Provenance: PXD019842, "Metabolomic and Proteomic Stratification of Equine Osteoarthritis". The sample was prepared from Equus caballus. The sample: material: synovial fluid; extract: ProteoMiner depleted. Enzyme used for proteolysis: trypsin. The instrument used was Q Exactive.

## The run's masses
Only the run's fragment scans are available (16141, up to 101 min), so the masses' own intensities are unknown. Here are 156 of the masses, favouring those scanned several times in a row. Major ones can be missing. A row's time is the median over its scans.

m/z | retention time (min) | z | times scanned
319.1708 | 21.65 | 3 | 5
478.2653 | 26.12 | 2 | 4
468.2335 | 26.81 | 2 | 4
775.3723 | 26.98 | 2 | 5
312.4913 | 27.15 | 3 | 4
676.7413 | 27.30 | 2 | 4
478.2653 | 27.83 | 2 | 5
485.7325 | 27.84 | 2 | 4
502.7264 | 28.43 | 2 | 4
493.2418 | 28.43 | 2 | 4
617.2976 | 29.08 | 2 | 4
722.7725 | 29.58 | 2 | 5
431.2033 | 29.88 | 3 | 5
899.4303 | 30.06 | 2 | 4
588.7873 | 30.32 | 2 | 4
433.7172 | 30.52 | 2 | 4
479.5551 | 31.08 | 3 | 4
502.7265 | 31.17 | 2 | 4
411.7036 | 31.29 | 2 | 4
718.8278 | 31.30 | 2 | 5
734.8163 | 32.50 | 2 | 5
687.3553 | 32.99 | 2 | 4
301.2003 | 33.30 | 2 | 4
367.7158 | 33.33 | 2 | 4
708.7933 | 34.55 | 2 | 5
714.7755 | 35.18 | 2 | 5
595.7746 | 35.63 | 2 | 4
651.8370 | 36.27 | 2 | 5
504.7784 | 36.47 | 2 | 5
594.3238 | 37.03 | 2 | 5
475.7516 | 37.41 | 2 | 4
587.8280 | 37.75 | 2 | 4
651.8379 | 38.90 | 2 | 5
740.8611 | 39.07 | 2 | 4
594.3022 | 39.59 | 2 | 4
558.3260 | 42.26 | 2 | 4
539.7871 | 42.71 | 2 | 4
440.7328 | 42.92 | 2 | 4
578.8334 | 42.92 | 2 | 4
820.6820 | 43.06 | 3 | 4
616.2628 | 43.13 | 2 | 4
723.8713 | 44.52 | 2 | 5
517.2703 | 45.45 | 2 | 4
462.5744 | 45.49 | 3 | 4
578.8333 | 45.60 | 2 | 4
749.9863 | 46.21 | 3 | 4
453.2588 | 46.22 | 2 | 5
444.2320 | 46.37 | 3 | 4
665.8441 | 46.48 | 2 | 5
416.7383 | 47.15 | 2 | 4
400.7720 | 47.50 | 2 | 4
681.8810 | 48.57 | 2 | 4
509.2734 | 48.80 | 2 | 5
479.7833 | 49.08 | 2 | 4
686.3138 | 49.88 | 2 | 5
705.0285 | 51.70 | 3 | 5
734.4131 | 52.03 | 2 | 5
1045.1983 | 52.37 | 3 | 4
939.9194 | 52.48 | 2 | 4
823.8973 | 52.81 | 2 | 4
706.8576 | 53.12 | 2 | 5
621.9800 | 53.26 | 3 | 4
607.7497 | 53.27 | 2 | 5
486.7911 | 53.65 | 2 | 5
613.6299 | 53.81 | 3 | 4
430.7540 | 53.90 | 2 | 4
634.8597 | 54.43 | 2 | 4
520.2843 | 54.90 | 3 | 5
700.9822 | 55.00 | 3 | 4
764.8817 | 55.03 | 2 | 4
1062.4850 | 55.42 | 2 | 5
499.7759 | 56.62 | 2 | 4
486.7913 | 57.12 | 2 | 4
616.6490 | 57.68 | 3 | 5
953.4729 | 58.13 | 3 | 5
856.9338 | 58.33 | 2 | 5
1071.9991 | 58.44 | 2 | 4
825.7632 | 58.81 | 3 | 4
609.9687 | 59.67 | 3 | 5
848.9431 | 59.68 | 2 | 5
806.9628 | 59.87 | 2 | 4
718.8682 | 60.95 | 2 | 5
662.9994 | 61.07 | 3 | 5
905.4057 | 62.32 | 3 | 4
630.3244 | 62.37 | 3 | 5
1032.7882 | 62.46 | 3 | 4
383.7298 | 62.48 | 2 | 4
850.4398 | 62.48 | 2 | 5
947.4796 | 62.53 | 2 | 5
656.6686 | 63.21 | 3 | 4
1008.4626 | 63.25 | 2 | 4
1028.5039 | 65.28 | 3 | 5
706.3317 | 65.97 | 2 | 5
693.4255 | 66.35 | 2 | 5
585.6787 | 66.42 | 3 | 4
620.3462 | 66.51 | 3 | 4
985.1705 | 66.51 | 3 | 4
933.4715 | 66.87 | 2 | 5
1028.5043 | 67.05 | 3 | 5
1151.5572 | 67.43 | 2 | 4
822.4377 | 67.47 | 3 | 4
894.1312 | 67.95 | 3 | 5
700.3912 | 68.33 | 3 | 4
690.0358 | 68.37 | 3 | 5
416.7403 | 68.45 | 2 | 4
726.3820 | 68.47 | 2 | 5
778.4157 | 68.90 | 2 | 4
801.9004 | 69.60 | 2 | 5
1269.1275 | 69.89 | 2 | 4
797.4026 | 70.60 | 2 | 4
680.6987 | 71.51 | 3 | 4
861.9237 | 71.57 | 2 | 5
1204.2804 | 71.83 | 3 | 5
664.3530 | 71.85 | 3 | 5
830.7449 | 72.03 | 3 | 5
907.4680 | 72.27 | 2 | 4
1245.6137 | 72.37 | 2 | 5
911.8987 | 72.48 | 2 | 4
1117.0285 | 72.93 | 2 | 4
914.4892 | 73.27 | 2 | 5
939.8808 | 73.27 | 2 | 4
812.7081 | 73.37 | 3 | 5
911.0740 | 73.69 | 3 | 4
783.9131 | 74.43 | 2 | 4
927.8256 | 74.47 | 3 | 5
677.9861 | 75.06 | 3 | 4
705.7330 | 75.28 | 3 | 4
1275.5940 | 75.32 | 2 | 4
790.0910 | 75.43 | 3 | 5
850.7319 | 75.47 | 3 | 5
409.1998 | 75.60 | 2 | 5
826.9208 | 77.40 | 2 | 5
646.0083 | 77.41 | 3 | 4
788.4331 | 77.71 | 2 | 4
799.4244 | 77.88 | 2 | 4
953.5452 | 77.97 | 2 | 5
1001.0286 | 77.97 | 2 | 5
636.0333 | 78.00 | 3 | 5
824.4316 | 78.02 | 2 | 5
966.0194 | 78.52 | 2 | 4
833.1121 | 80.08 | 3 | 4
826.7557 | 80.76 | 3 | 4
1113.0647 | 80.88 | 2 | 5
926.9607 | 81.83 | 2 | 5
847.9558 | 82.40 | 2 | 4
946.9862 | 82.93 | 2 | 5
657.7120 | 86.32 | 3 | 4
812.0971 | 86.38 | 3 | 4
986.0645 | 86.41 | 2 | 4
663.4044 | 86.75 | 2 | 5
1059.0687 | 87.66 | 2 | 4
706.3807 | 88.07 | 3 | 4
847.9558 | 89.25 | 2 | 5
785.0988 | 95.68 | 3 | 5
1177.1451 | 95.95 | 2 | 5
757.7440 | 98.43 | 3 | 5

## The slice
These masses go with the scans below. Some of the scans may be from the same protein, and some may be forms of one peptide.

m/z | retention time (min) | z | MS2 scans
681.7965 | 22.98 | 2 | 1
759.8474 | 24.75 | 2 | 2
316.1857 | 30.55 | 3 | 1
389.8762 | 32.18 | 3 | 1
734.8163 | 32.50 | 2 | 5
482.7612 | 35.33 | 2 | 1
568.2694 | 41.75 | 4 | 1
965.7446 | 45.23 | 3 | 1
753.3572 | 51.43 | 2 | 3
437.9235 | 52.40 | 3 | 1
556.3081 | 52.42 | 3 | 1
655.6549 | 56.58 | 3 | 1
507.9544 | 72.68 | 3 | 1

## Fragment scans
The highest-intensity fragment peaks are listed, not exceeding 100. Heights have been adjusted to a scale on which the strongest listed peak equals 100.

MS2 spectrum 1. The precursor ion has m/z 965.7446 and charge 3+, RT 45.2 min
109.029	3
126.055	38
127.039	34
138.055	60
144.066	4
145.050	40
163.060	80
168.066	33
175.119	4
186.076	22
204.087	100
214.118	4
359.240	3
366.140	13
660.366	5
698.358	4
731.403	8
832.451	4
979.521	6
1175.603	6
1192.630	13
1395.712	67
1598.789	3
Assigned peaks:
mz,ion
138.055,ox HexNAc fragment
144.066,ox HexNAc fragment
168.066,ox HexNAc-2H2O
175.119,y1
186.076,ox HexNAc-H2O
204.087,ox HexNAc
214.118,b2
359.240,y3
366.140,ox HexHexNAc
660.366,y6
698.358,Y1²⁺
731.403,y7
832.451,y8
979.521,y9
1192.630,Y0
1395.712,Y1
1598.789,Y2
Ranked matches:
* VN[Glycan:HexNAc2Hex8]FTATAEALR (highly likely)
Source protein: Pregnancy zone protein (LOC100061763, F6REX3)

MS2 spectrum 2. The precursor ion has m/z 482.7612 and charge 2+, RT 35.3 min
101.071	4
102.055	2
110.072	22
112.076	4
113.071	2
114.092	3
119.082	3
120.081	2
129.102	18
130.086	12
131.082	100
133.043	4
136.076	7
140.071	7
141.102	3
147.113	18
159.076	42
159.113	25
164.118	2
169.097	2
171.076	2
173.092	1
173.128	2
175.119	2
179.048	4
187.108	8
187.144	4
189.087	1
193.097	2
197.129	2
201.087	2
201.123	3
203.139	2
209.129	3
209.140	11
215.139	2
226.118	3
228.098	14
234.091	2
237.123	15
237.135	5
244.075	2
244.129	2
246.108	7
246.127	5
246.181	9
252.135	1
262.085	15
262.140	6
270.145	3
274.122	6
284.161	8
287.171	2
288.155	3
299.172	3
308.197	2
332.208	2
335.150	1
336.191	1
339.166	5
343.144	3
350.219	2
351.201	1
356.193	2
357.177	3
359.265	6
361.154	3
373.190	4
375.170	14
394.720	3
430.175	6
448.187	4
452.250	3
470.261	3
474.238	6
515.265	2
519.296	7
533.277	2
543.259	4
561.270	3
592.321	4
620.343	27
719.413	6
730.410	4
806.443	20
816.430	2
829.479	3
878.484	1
Assigned peaks:
mz,ion
129.102,y1-H2O
130.086,y1-NH3
131.082,a2
133.043,imm. C(cam)
147.113,y1
159.076,b2
159.113,int(SV-CO)
169.097,int(SV-H2O)
173.128,int(VT-CO)
187.108,int(SV)
201.123,int(VT)
228.098,b3-H2O
234.091,int(TC[Carbamidomethyl]-CO)
244.075,int(TC[Carbamidomethyl]-H2O)
246.108,b3
246.127,int(C[Carbamidomethyl]L-CO)
246.181,y2
262.085,int(TC[Carbamidomethyl])
270.145,int(SVT-H2O)
274.122,int(C[Carbamidomethyl]L)
288.155,int(SVT)
343.144,int(VTC[Carbamidomethyl]-H2O)
351.201,y6-H2O²⁺
359.265,y3
361.154,int(VTC[Carbamidomethyl])
373.190,int(C[Carbamidomethyl]LV)
375.170,int(TC[Carbamidomethyl]L)
394.720,y7-H2O²⁺
448.187,int(SVTC[Carbamidomethyl])
474.238,int(VTC[Carbamidomethyl]L)
519.296,y4
620.343,y5
719.413,y6
806.443,y7
Ranked matches:
* SASVTC[Carbamidomethyl]LVK (almost certain)
Source protein: Ig mu chain C region (IGHM, A0A3Q2H908)

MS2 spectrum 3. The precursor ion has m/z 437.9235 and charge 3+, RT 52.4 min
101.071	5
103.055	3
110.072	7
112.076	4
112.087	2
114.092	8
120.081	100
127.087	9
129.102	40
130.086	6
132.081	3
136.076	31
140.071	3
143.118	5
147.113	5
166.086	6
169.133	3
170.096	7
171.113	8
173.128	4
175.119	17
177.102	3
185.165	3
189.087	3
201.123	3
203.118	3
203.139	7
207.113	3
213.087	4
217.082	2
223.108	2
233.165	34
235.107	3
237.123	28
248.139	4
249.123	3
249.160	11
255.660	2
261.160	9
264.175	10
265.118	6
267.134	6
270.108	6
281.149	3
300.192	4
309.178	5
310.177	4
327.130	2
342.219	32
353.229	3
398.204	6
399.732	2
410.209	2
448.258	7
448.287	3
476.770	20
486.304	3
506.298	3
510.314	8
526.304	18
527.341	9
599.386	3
Assigned peaks:
mz,ion
112.087,imm. R-NH3
120.081,imm. F
175.119,y1
233.165,a2
261.160,b2
270.108,int(PD[Carbamidomethyl])
327.130,int(GPD[Carbamidomethyl])
342.219,b3-H2O
353.229,y3-H2O
399.732,y6²⁺
448.258,y7²⁺
476.770,y8²⁺
526.304,y9²⁺
Ranked matches:
* FLVGPD[Carbamidomethyl]RVPVR (about even)
Source protein: Uncharacterized protein (A0A3Q2I4Y7), if the peptide is right

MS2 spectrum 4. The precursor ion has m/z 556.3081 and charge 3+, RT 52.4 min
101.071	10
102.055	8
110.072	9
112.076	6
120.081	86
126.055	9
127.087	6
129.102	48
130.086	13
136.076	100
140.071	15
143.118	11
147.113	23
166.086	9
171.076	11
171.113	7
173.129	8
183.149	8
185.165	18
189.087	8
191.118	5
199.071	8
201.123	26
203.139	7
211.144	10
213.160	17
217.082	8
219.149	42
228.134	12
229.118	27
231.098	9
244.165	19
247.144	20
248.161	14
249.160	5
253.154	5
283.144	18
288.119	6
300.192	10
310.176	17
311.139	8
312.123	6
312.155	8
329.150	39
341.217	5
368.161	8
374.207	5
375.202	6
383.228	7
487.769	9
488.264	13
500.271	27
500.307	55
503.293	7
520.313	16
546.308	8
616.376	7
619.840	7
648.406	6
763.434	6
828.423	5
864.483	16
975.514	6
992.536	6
Assigned peaks:
mz,ion
101.071,imm. Q
102.055,a1
120.081,imm. F
129.102,y1-H2O
130.086,y1-NH3
136.076,imm. Y
147.113,y1
189.087,a2
199.071,b2-H2O
217.082,b2
300.192,int(SLV)
310.176,y2
312.155,b3-H2O
374.207,int(PIY)
375.202,int(FVQ)
487.769,y8-H2O²⁺
488.264,y8-NH3²⁺
520.313,y4
546.308,y9²⁺
619.840,y10²⁺
648.406,y5
763.434,y6
864.483,y7
975.514,y8-NH3
992.536,y8
Ranked matches:
* ESLVFVQTDKPIYK (almost certain)
Source protein: Alpha-2-macroglobulin (A2M, F6RI47)

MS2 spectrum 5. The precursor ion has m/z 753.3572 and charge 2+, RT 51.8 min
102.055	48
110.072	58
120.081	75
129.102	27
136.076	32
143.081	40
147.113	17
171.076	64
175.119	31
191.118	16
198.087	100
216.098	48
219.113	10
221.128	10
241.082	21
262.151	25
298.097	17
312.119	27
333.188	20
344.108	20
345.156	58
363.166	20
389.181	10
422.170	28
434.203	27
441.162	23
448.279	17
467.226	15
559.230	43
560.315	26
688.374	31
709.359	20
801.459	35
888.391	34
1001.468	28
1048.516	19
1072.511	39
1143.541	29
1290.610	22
Assigned peaks:
mz,ion
102.055,imm. E
110.072,imm. H
120.081,imm. F
129.102,y1-H2O
143.081,int(AA)
147.113,y1
191.118,int(FA-CO)
198.087,b2-H2O
216.098,b2
219.113,int(FA)
298.097,int(HC[Carbamidomethyl])
345.156,b3-H2O
363.166,b3
422.170,y3
434.203,b4
467.226,int(SELH)
559.230,y4
888.391,y7
1001.468,y8
1072.511,y9
1143.541,y10
1290.610,y11
Ranked matches:
* [Carbamidomethyl]-GTFAALSELHC[Carbamidomethyl]DK (about even)
Source protein: Hemoglobin subunit beta (HBB, P02062) (or a close relative), if the peptide is right

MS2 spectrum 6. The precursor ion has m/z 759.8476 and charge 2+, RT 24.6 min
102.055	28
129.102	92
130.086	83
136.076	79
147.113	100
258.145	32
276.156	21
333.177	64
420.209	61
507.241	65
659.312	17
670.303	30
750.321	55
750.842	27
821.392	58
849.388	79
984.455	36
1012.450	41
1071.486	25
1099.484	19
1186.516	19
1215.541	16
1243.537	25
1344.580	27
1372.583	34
Assigned peaks:
mz,ion
102.055,imm. E
129.102,y1-H2O
130.086,y1-NH3
136.076,imm. Y
147.113,y1
258.145,y2-H2O
276.156,y2
333.177,y3
420.209,y4
507.241,y5
670.303,y6
750.321,b7
750.842,parent-H2O²⁺
821.392,a8
849.388,b8
984.455,a9
1012.450,b9
1071.486,a10
1099.484,b10
1186.516,b11
1215.541,a12
1243.537,b12
1344.580,y13-H2O
1372.583,b13
Ranked matches:
* RASTSSC[Carbamidomethyl]VYSSGEK (almost certain)
Source protein: Complement component 4 binding protein alpha (C4BPA, A0A3Q2HVB6)

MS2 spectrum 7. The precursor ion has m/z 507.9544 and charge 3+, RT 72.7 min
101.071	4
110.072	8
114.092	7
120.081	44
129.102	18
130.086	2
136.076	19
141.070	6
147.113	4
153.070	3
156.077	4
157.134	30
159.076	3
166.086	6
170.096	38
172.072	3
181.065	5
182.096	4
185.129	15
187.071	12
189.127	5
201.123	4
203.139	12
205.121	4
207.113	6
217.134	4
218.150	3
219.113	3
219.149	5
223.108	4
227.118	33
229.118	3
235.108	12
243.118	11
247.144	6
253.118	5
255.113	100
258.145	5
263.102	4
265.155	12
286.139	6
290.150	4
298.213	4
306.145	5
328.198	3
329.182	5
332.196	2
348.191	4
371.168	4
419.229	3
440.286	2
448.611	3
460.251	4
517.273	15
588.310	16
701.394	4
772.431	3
Assigned peaks:
mz,ion
101.071,imm. Q
120.081,imm. F
129.102,y1-H2O
130.086,y1-NH3
136.076,imm. Y
147.113,y1
157.134,a2
185.129,b2
201.123,y2-NH3
218.150,y2
290.150,int(AFA)
298.213,b3
306.145,int(AYA)
328.198,y3-H2O
329.182,y3-NH3
332.196,int(FAL)
348.191,int(LAY)
371.168,int(AGNQ)
419.229,int(LAYA)
460.251,y4
517.273,y5
588.310,y6
701.394,y7
772.431,y8
Ranked matches:
* ALLAYAFALAGNQAK (almost certain)
Source protein: Pregnancy zone protein (LOC100061763, F6REX3)

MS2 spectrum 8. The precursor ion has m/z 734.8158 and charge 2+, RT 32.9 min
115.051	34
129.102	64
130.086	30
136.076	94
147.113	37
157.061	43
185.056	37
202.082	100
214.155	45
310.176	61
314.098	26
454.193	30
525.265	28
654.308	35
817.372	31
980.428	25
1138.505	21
Assigned peaks:
mz,ion
129.102,y1-H2O
130.086,y1-NH3
136.076,imm. Y
147.113,y1
185.056,b2-NH3
202.082,b2
310.176,y2
314.098,b3-NH3
525.265,y4
654.308,y5
817.372,y6
980.428,y7
1138.505,y9
Ranked matches:
* SNEGTYYESQYK (almost certain)
Source protein: Ceruloplasmin (CP, F6PQ46)

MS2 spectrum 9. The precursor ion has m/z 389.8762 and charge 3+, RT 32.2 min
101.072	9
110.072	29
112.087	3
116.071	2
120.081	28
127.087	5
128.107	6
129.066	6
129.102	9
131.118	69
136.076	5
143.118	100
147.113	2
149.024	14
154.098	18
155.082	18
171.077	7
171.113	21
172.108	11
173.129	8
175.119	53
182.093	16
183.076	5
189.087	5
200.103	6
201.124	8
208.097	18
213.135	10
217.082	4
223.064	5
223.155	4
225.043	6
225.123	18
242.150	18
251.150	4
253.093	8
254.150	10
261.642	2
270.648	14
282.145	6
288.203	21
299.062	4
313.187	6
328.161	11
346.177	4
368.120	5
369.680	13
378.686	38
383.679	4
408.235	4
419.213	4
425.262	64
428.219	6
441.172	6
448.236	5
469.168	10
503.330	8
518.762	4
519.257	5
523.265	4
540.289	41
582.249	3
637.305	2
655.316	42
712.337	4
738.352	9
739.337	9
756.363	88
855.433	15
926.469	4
Assigned peaks:
mz,ion
101.072,imm. Q
110.072,imm. H
112.087,imm. R-NH3
143.118,int(AV-CO)
171.113,int(AV)
172.108,int(QA-CO)
173.129,int(VT-CO)
175.119,y1
189.087,int(TD-CO)
200.103,int(QA)
201.124,int(VT)
213.135,y3²⁺
217.082,int(TD)
223.155,int(HI-CO)
225.123,b2-NH3
242.150,b2
251.150,int(HI)
253.093,int(DH)
261.642,y4-H2O²⁺
270.648,y4²⁺
288.203,y2
313.187,b3
328.161,y5²⁺
368.120,int(DDH)
369.680,y6-H2O²⁺
378.686,y6²⁺
408.235,y3-NH3
419.213,y7-H2O²⁺
425.262,y3
428.219,y7²⁺
469.168,int(TDDH)
518.762,y9-H2O²⁺
519.257,y9-NH3²⁺
523.265,y4-NH3
540.289,y4
637.305,y5-H2O
655.316,y5
738.352,y6-H2O
739.337,y6-NH3
756.363,y6
855.433,y7
926.469,y8
Ranked matches:
* LQAVTDDHIR (almost certain)
Source protein: Biliverdin reductase B (BLVRB, F7D2D9)

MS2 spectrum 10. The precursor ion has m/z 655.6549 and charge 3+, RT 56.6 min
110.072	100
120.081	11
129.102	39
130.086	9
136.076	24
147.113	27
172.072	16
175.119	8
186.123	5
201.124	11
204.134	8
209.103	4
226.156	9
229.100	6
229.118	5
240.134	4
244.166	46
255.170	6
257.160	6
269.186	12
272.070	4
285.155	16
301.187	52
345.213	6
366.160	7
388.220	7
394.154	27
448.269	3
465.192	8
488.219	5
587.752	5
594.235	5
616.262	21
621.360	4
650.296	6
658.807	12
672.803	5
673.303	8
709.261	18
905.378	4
Assigned peaks:
mz,ion
110.072,imm. H
129.102,y1-H2O
130.086,y1-NH3
136.076,imm. Y
147.113,y1
172.072,int(NG)
201.124,int(DI-CO)
209.103,int(HA)
226.156,y2-H2O
229.100,a2
229.118,int(DI)
244.166,y2
285.155,int(NGI)
345.213,y3
366.160,a3
394.154,b3
465.192,b4
587.752,b10²⁺
594.235,b5
616.262,b11²⁺
621.360,y5
672.803,b12²⁺
709.261,b6
905.378,b8-H2O
Ranked matches:
* C[Pyro-carbamidomethyl]IHAEDITHNGIIYTPK (more likely than not)
Source protein: Pregnancy zone protein (LOC100061763, F6REX3), if the peptide is right

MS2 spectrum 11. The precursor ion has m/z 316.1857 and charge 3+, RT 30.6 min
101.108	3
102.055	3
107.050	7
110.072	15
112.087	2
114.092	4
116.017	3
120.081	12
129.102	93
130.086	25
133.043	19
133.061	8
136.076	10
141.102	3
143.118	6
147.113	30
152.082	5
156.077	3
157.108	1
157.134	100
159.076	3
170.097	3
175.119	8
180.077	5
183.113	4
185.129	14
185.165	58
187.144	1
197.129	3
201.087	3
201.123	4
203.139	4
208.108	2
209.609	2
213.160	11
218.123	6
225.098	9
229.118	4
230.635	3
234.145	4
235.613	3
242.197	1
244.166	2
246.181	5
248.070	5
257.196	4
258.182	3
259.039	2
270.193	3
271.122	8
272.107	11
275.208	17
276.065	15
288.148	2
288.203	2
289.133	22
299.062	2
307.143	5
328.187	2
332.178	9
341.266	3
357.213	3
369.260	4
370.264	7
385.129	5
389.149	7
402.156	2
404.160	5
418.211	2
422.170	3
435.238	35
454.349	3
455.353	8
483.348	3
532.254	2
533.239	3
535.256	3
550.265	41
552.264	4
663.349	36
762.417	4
Assigned peaks:
mz,ion
101.108,imm. K
129.102,y1-H2O
130.086,y1-NH3
133.043,imm. C(cam)
147.113,y1
157.134,a2
185.129,b2
185.165,int(IV-CO)
201.123,int(LD-CO)
209.609,y3-NH3²⁺
213.160,int(IV)
218.123,y3²⁺
229.118,int(LD)
248.070,int(DC[Carbamidomethyl]-CO)
257.196,y2-H2O
258.182,y2-NH3
275.208,y2
276.065,int(DC[Carbamidomethyl])
289.133,int(C[Carbamidomethyl]K)
328.187,int(VLD)
332.178,y5²⁺
389.149,int(LDC[Carbamidomethyl])
404.160,int(DC[Carbamidomethyl]K)
418.211,y3-NH3
435.238,y3
532.254,y4-H2O
533.239,y4-NH3
550.265,y4
663.349,y5
762.417,y6
Ranked matches:
* AIVLDC[Carbamidomethyl]KK (almost certain)
Source protein: Complement component 4 binding protein alpha (C4BPA, A0A3Q2HVB6)

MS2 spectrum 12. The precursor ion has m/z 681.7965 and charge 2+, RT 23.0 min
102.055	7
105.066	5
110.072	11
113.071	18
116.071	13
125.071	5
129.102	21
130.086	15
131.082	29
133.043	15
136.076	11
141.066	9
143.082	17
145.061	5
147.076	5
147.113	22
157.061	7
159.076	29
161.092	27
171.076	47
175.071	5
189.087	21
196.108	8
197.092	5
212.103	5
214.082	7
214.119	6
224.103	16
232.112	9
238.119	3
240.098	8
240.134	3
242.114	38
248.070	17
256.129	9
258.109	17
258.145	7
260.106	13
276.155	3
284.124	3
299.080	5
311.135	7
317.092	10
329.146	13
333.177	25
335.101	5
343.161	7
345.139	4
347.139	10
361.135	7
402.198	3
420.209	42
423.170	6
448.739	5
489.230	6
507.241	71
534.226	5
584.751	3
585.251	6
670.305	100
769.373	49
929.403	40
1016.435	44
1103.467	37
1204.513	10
Against scan 6, this peptide measures about 156.10 Da lighter. The peaks in common include scan 6's y1, y2, y3, y4, y5 and y6.
Assigned peaks:
mz,ion
102.055,imm. E
129.102,y1-H2O
130.086,y1-NH3
131.082,a2
133.043,imm. C(cam)
136.076,imm. Y
141.066,b2-H2O
145.061,int(SG)
147.076,int(SS-CO)
147.113,y1
157.061,int(SS-H2O)
159.076,b2
161.092,int(ST-CO)
171.076,int(ST-H2O)
175.071,int(SS)
189.087,int(ST)
232.112,int(C[Carbamidomethyl]V-CO)
242.114,b3-H2O
248.070,int(SC[Carbamidomethyl])
258.145,y2-H2O
260.106,int(C[Carbamidomethyl]V)
276.155,y2
317.092,int(SSC[Carbamidomethyl]-H2O)
329.146,b4-H2O
333.177,y3
335.101,int(SSC[Carbamidomethyl])
347.139,int(SC[Carbamidomethyl]V)
361.135,int(SSGE)
402.198,y4-H2O
420.209,y4
423.170,int(C[Carbamidomethyl]VY)
489.230,y5-H2O
507.241,y5
670.305,y6
769.373,y7
929.403,y8
1016.435,y9
1103.467,y10
1204.513,y11
Ranked matches:
* ASTSSC[Carbamidomethyl]VYSSGEK (almost certain)
Source protein: Complement component 4 binding protein alpha (C4BPA, A0A3Q2HVB6)

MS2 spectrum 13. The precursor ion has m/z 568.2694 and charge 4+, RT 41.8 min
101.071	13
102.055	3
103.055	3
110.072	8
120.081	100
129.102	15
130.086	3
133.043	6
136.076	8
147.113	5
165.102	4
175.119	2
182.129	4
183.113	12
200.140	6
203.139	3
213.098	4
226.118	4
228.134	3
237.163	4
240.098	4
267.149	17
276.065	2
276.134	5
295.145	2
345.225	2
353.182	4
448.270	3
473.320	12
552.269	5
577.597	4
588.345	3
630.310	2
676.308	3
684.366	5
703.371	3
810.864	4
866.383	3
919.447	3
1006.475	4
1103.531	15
Assigned peaks:
mz,ion
101.071,imm. Q
102.055,imm. E
120.081,imm. F
129.102,y1-H2O
130.086,y1-NH3
133.043,imm. C(cam)
147.113,y1
200.140,int(QV-CO)
228.134,int(QV)
237.163,y4²⁺
267.149,a2
276.065,int(DC[Carbamidomethyl])
276.134,int(FQ)
295.145,b2
473.320,y4
552.269,y10²⁺
588.345,y5
676.308,b11²⁺
703.371,y6
810.864,y14²⁺
866.383,y15-NH3²⁺
919.447,y8
1006.475,y9
1103.531,y10
Ranked matches:
* FFQVQDC[Carbamidomethyl]NKPSSEDDIRGK (almost certain)
Source protein: Ceruloplasmin (CP, F6PQ46)

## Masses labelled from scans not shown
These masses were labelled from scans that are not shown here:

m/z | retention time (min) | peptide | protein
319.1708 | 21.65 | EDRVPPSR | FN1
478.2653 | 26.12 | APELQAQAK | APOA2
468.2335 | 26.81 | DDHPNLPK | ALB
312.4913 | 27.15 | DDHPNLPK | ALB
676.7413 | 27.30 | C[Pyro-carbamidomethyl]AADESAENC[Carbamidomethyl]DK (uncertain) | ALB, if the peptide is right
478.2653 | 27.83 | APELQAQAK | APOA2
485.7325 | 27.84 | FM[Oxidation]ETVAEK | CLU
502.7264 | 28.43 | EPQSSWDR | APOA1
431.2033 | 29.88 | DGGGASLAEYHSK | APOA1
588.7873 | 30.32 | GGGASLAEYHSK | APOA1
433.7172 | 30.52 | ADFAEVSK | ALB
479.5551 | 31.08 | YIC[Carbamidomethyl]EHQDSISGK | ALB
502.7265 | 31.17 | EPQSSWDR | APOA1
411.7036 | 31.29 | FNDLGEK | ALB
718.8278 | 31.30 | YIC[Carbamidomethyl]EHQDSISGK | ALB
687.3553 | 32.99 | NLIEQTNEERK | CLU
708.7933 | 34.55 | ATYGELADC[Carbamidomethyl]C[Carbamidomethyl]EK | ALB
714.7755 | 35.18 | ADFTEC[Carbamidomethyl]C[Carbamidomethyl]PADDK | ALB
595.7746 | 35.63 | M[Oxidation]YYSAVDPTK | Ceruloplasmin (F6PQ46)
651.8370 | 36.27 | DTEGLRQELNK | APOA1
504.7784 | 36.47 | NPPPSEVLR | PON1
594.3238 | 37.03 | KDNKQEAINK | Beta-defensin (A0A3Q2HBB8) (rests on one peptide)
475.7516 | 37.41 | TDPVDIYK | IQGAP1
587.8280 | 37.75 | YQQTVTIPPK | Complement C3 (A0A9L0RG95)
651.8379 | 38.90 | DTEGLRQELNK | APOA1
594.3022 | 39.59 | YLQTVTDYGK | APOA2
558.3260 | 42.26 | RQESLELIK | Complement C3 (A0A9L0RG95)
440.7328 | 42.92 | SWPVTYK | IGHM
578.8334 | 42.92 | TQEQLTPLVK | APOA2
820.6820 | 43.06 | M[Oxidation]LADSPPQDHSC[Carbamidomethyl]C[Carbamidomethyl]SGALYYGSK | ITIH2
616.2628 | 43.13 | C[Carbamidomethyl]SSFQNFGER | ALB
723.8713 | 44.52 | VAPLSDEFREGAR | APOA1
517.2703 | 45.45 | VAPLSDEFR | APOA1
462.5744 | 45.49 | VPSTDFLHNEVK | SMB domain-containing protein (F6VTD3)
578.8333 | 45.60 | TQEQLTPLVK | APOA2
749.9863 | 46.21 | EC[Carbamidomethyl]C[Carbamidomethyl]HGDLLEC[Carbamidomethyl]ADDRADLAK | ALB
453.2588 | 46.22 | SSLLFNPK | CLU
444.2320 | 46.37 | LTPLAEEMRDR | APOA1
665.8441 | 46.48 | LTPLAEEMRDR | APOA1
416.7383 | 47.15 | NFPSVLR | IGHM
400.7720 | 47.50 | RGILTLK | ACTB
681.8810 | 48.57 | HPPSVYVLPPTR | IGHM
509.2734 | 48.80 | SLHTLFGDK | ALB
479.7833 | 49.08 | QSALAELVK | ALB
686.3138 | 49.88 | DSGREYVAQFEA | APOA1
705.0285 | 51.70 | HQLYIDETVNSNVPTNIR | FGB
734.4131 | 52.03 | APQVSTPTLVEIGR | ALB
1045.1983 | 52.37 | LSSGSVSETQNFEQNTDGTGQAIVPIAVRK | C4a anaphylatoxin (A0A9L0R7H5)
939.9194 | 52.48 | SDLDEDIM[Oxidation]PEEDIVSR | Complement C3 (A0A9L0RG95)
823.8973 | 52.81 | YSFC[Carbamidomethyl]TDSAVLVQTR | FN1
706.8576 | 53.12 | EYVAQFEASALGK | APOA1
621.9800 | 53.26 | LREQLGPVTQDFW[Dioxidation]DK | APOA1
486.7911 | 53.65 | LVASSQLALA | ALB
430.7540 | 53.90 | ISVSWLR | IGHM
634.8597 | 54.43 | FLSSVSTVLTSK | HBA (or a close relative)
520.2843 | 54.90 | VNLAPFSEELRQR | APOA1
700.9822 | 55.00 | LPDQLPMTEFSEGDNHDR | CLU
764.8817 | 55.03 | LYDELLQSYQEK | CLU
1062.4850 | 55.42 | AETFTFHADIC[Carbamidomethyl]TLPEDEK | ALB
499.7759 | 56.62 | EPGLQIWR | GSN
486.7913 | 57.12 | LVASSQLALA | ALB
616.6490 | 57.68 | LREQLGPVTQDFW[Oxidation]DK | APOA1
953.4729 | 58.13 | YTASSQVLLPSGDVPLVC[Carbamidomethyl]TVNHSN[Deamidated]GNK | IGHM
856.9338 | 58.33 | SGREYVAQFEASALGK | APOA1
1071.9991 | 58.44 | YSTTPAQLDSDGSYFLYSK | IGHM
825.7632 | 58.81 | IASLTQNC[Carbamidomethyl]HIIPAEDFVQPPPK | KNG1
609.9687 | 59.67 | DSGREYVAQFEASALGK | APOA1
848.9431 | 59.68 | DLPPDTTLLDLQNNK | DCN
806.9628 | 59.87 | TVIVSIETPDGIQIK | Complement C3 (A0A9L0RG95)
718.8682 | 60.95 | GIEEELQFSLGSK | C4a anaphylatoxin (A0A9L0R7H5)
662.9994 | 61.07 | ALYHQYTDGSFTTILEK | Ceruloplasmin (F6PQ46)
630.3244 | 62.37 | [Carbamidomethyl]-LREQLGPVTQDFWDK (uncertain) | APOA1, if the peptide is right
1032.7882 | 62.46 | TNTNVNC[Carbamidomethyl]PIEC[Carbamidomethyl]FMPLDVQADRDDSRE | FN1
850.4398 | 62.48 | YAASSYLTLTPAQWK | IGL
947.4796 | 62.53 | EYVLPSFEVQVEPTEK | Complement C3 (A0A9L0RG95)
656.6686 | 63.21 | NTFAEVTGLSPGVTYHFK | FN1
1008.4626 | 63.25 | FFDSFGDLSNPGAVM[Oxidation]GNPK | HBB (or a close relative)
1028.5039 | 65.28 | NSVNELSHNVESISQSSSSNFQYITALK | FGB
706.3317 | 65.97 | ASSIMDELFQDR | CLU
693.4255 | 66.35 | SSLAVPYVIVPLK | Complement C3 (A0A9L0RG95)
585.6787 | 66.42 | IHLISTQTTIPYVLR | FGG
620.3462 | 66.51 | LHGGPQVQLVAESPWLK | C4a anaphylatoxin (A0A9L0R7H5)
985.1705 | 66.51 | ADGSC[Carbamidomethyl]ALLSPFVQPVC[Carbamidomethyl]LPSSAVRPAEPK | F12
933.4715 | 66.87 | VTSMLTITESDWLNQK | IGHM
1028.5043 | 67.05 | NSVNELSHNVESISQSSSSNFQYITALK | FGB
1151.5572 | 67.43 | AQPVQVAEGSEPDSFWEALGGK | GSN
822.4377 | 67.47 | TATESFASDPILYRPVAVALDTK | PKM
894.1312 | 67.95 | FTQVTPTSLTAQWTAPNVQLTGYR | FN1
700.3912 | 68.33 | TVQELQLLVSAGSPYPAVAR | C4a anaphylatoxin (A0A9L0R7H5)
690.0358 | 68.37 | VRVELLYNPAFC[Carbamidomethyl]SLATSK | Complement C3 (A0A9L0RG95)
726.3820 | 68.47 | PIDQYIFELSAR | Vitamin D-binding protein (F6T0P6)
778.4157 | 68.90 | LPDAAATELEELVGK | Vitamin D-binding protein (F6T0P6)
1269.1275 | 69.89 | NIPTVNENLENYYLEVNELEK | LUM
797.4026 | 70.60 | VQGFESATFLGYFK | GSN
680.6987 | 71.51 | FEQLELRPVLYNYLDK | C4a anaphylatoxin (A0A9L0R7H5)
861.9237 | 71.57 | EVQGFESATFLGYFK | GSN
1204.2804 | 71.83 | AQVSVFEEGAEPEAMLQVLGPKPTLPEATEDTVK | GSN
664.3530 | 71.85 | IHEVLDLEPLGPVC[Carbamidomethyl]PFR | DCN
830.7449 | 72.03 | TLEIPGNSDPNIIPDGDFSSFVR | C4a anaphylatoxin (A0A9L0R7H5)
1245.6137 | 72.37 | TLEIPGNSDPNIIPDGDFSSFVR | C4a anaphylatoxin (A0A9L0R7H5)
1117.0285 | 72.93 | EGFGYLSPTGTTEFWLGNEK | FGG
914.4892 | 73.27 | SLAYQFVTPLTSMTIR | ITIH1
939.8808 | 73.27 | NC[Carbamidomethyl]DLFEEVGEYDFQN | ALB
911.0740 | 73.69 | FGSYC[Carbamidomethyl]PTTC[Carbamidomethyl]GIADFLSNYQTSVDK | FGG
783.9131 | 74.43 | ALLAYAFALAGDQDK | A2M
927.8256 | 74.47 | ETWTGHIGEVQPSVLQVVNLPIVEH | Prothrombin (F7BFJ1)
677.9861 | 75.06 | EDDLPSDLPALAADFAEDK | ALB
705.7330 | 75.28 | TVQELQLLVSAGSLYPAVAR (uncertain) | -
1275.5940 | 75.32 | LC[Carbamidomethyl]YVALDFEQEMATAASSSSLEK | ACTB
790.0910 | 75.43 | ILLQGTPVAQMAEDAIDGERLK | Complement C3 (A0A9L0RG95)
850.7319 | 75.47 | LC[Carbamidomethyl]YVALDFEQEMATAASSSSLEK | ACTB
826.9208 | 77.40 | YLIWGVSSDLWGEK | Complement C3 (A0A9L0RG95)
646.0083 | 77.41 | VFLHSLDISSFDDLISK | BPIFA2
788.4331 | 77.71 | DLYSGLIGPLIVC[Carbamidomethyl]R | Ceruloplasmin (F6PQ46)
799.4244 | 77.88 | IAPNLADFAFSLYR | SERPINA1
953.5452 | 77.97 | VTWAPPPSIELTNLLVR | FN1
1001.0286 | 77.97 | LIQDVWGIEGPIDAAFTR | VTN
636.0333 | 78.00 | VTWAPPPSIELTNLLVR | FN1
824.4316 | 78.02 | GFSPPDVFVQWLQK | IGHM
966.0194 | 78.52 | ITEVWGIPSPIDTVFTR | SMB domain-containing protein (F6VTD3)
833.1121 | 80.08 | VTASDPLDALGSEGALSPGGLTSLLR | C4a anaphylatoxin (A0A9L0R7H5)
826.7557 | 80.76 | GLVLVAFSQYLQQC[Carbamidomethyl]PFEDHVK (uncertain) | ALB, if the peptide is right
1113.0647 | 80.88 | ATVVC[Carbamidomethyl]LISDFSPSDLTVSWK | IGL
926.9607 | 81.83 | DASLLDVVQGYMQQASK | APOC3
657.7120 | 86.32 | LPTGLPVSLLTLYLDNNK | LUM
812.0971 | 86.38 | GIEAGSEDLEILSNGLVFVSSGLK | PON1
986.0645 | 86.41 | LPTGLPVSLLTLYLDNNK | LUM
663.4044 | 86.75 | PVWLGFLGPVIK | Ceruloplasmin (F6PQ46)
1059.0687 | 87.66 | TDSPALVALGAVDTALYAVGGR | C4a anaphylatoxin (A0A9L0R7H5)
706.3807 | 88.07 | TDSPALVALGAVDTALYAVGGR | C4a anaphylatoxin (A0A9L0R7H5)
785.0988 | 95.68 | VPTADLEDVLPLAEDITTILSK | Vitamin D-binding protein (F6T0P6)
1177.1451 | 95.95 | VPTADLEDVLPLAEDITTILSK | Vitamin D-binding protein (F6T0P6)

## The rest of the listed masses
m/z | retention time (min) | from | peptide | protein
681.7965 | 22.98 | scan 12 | ASTSSC[Carbamidomethyl]VYSSGEK | C4BPA
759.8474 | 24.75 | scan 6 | RASTSSC[Carbamidomethyl]VYSSGEK | C4BPA
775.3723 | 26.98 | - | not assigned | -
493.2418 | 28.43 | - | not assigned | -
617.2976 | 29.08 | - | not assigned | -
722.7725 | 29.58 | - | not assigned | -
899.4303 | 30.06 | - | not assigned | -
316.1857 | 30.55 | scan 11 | AIVLDC[Carbamidomethyl]KK | C4BPA
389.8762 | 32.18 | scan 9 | LQAVTDDHIR | BLVRB
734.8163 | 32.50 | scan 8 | SNEGTYYESQYK | Ceruloplasmin (F6PQ46)
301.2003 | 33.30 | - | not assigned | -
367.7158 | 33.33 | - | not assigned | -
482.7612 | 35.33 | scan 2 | SASVTC[Carbamidomethyl]LVK | IGHM
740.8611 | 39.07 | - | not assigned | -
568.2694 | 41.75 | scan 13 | FFQVQDC[Carbamidomethyl]NKPSSEDDIRGK | Ceruloplasmin (F6PQ46)
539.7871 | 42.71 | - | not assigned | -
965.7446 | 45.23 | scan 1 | VN[Glycan:HexNAc2Hex8]FTATAEALR | Pregnancy zone protein (F6REX3)
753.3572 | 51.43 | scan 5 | [Carbamidomethyl]-GTFAALSELHC[Carbamidomethyl]DK (uncertain) | HBB (or a close relative), if the peptide is right
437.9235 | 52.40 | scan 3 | FLVGPD[Carbamidomethyl]RVPVR (only a guess) | Uncharacterized protein (A0A3Q2I4Y7), if the peptide is right
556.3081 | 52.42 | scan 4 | ESLVFVQTDKPIYK | A2M
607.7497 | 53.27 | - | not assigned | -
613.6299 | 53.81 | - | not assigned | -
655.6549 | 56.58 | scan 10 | C[Pyro-carbamidomethyl]IHAEDITHNGIIYTPK (uncertain) | Pregnancy zone protein (F6REX3), if the peptide is right
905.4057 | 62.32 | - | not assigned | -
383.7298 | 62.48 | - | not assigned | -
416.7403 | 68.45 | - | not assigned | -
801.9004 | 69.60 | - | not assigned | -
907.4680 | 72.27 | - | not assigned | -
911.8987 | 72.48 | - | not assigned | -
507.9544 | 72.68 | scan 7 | ALLAYAFALAGNQAK | Pregnancy zone protein (F6REX3)
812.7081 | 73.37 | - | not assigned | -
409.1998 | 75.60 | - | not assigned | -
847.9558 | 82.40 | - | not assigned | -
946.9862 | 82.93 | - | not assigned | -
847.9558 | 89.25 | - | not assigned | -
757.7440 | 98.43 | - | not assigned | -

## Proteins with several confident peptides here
- Scans 1 and 7: 2 peptides of Pregnancy zone protein (LOC100061763, F6REX3). These scans cover residues 874-884 and 1153-1167 of its 1477 residues. Scan 10 may belong here too.
- Scans 6, 11 and 12: 3 peptides of Complement component 4 binding protein alpha (C4BPA, A0A3Q2HVB6). These scans cover residues 380-387 and 501-514 of its 714 residues.
- Scans 8 and 13: 2 peptides of Ceruloplasmin (CP, F6PQ46). These scans cover residues 350-368 and 484-495 of its 1066 residues.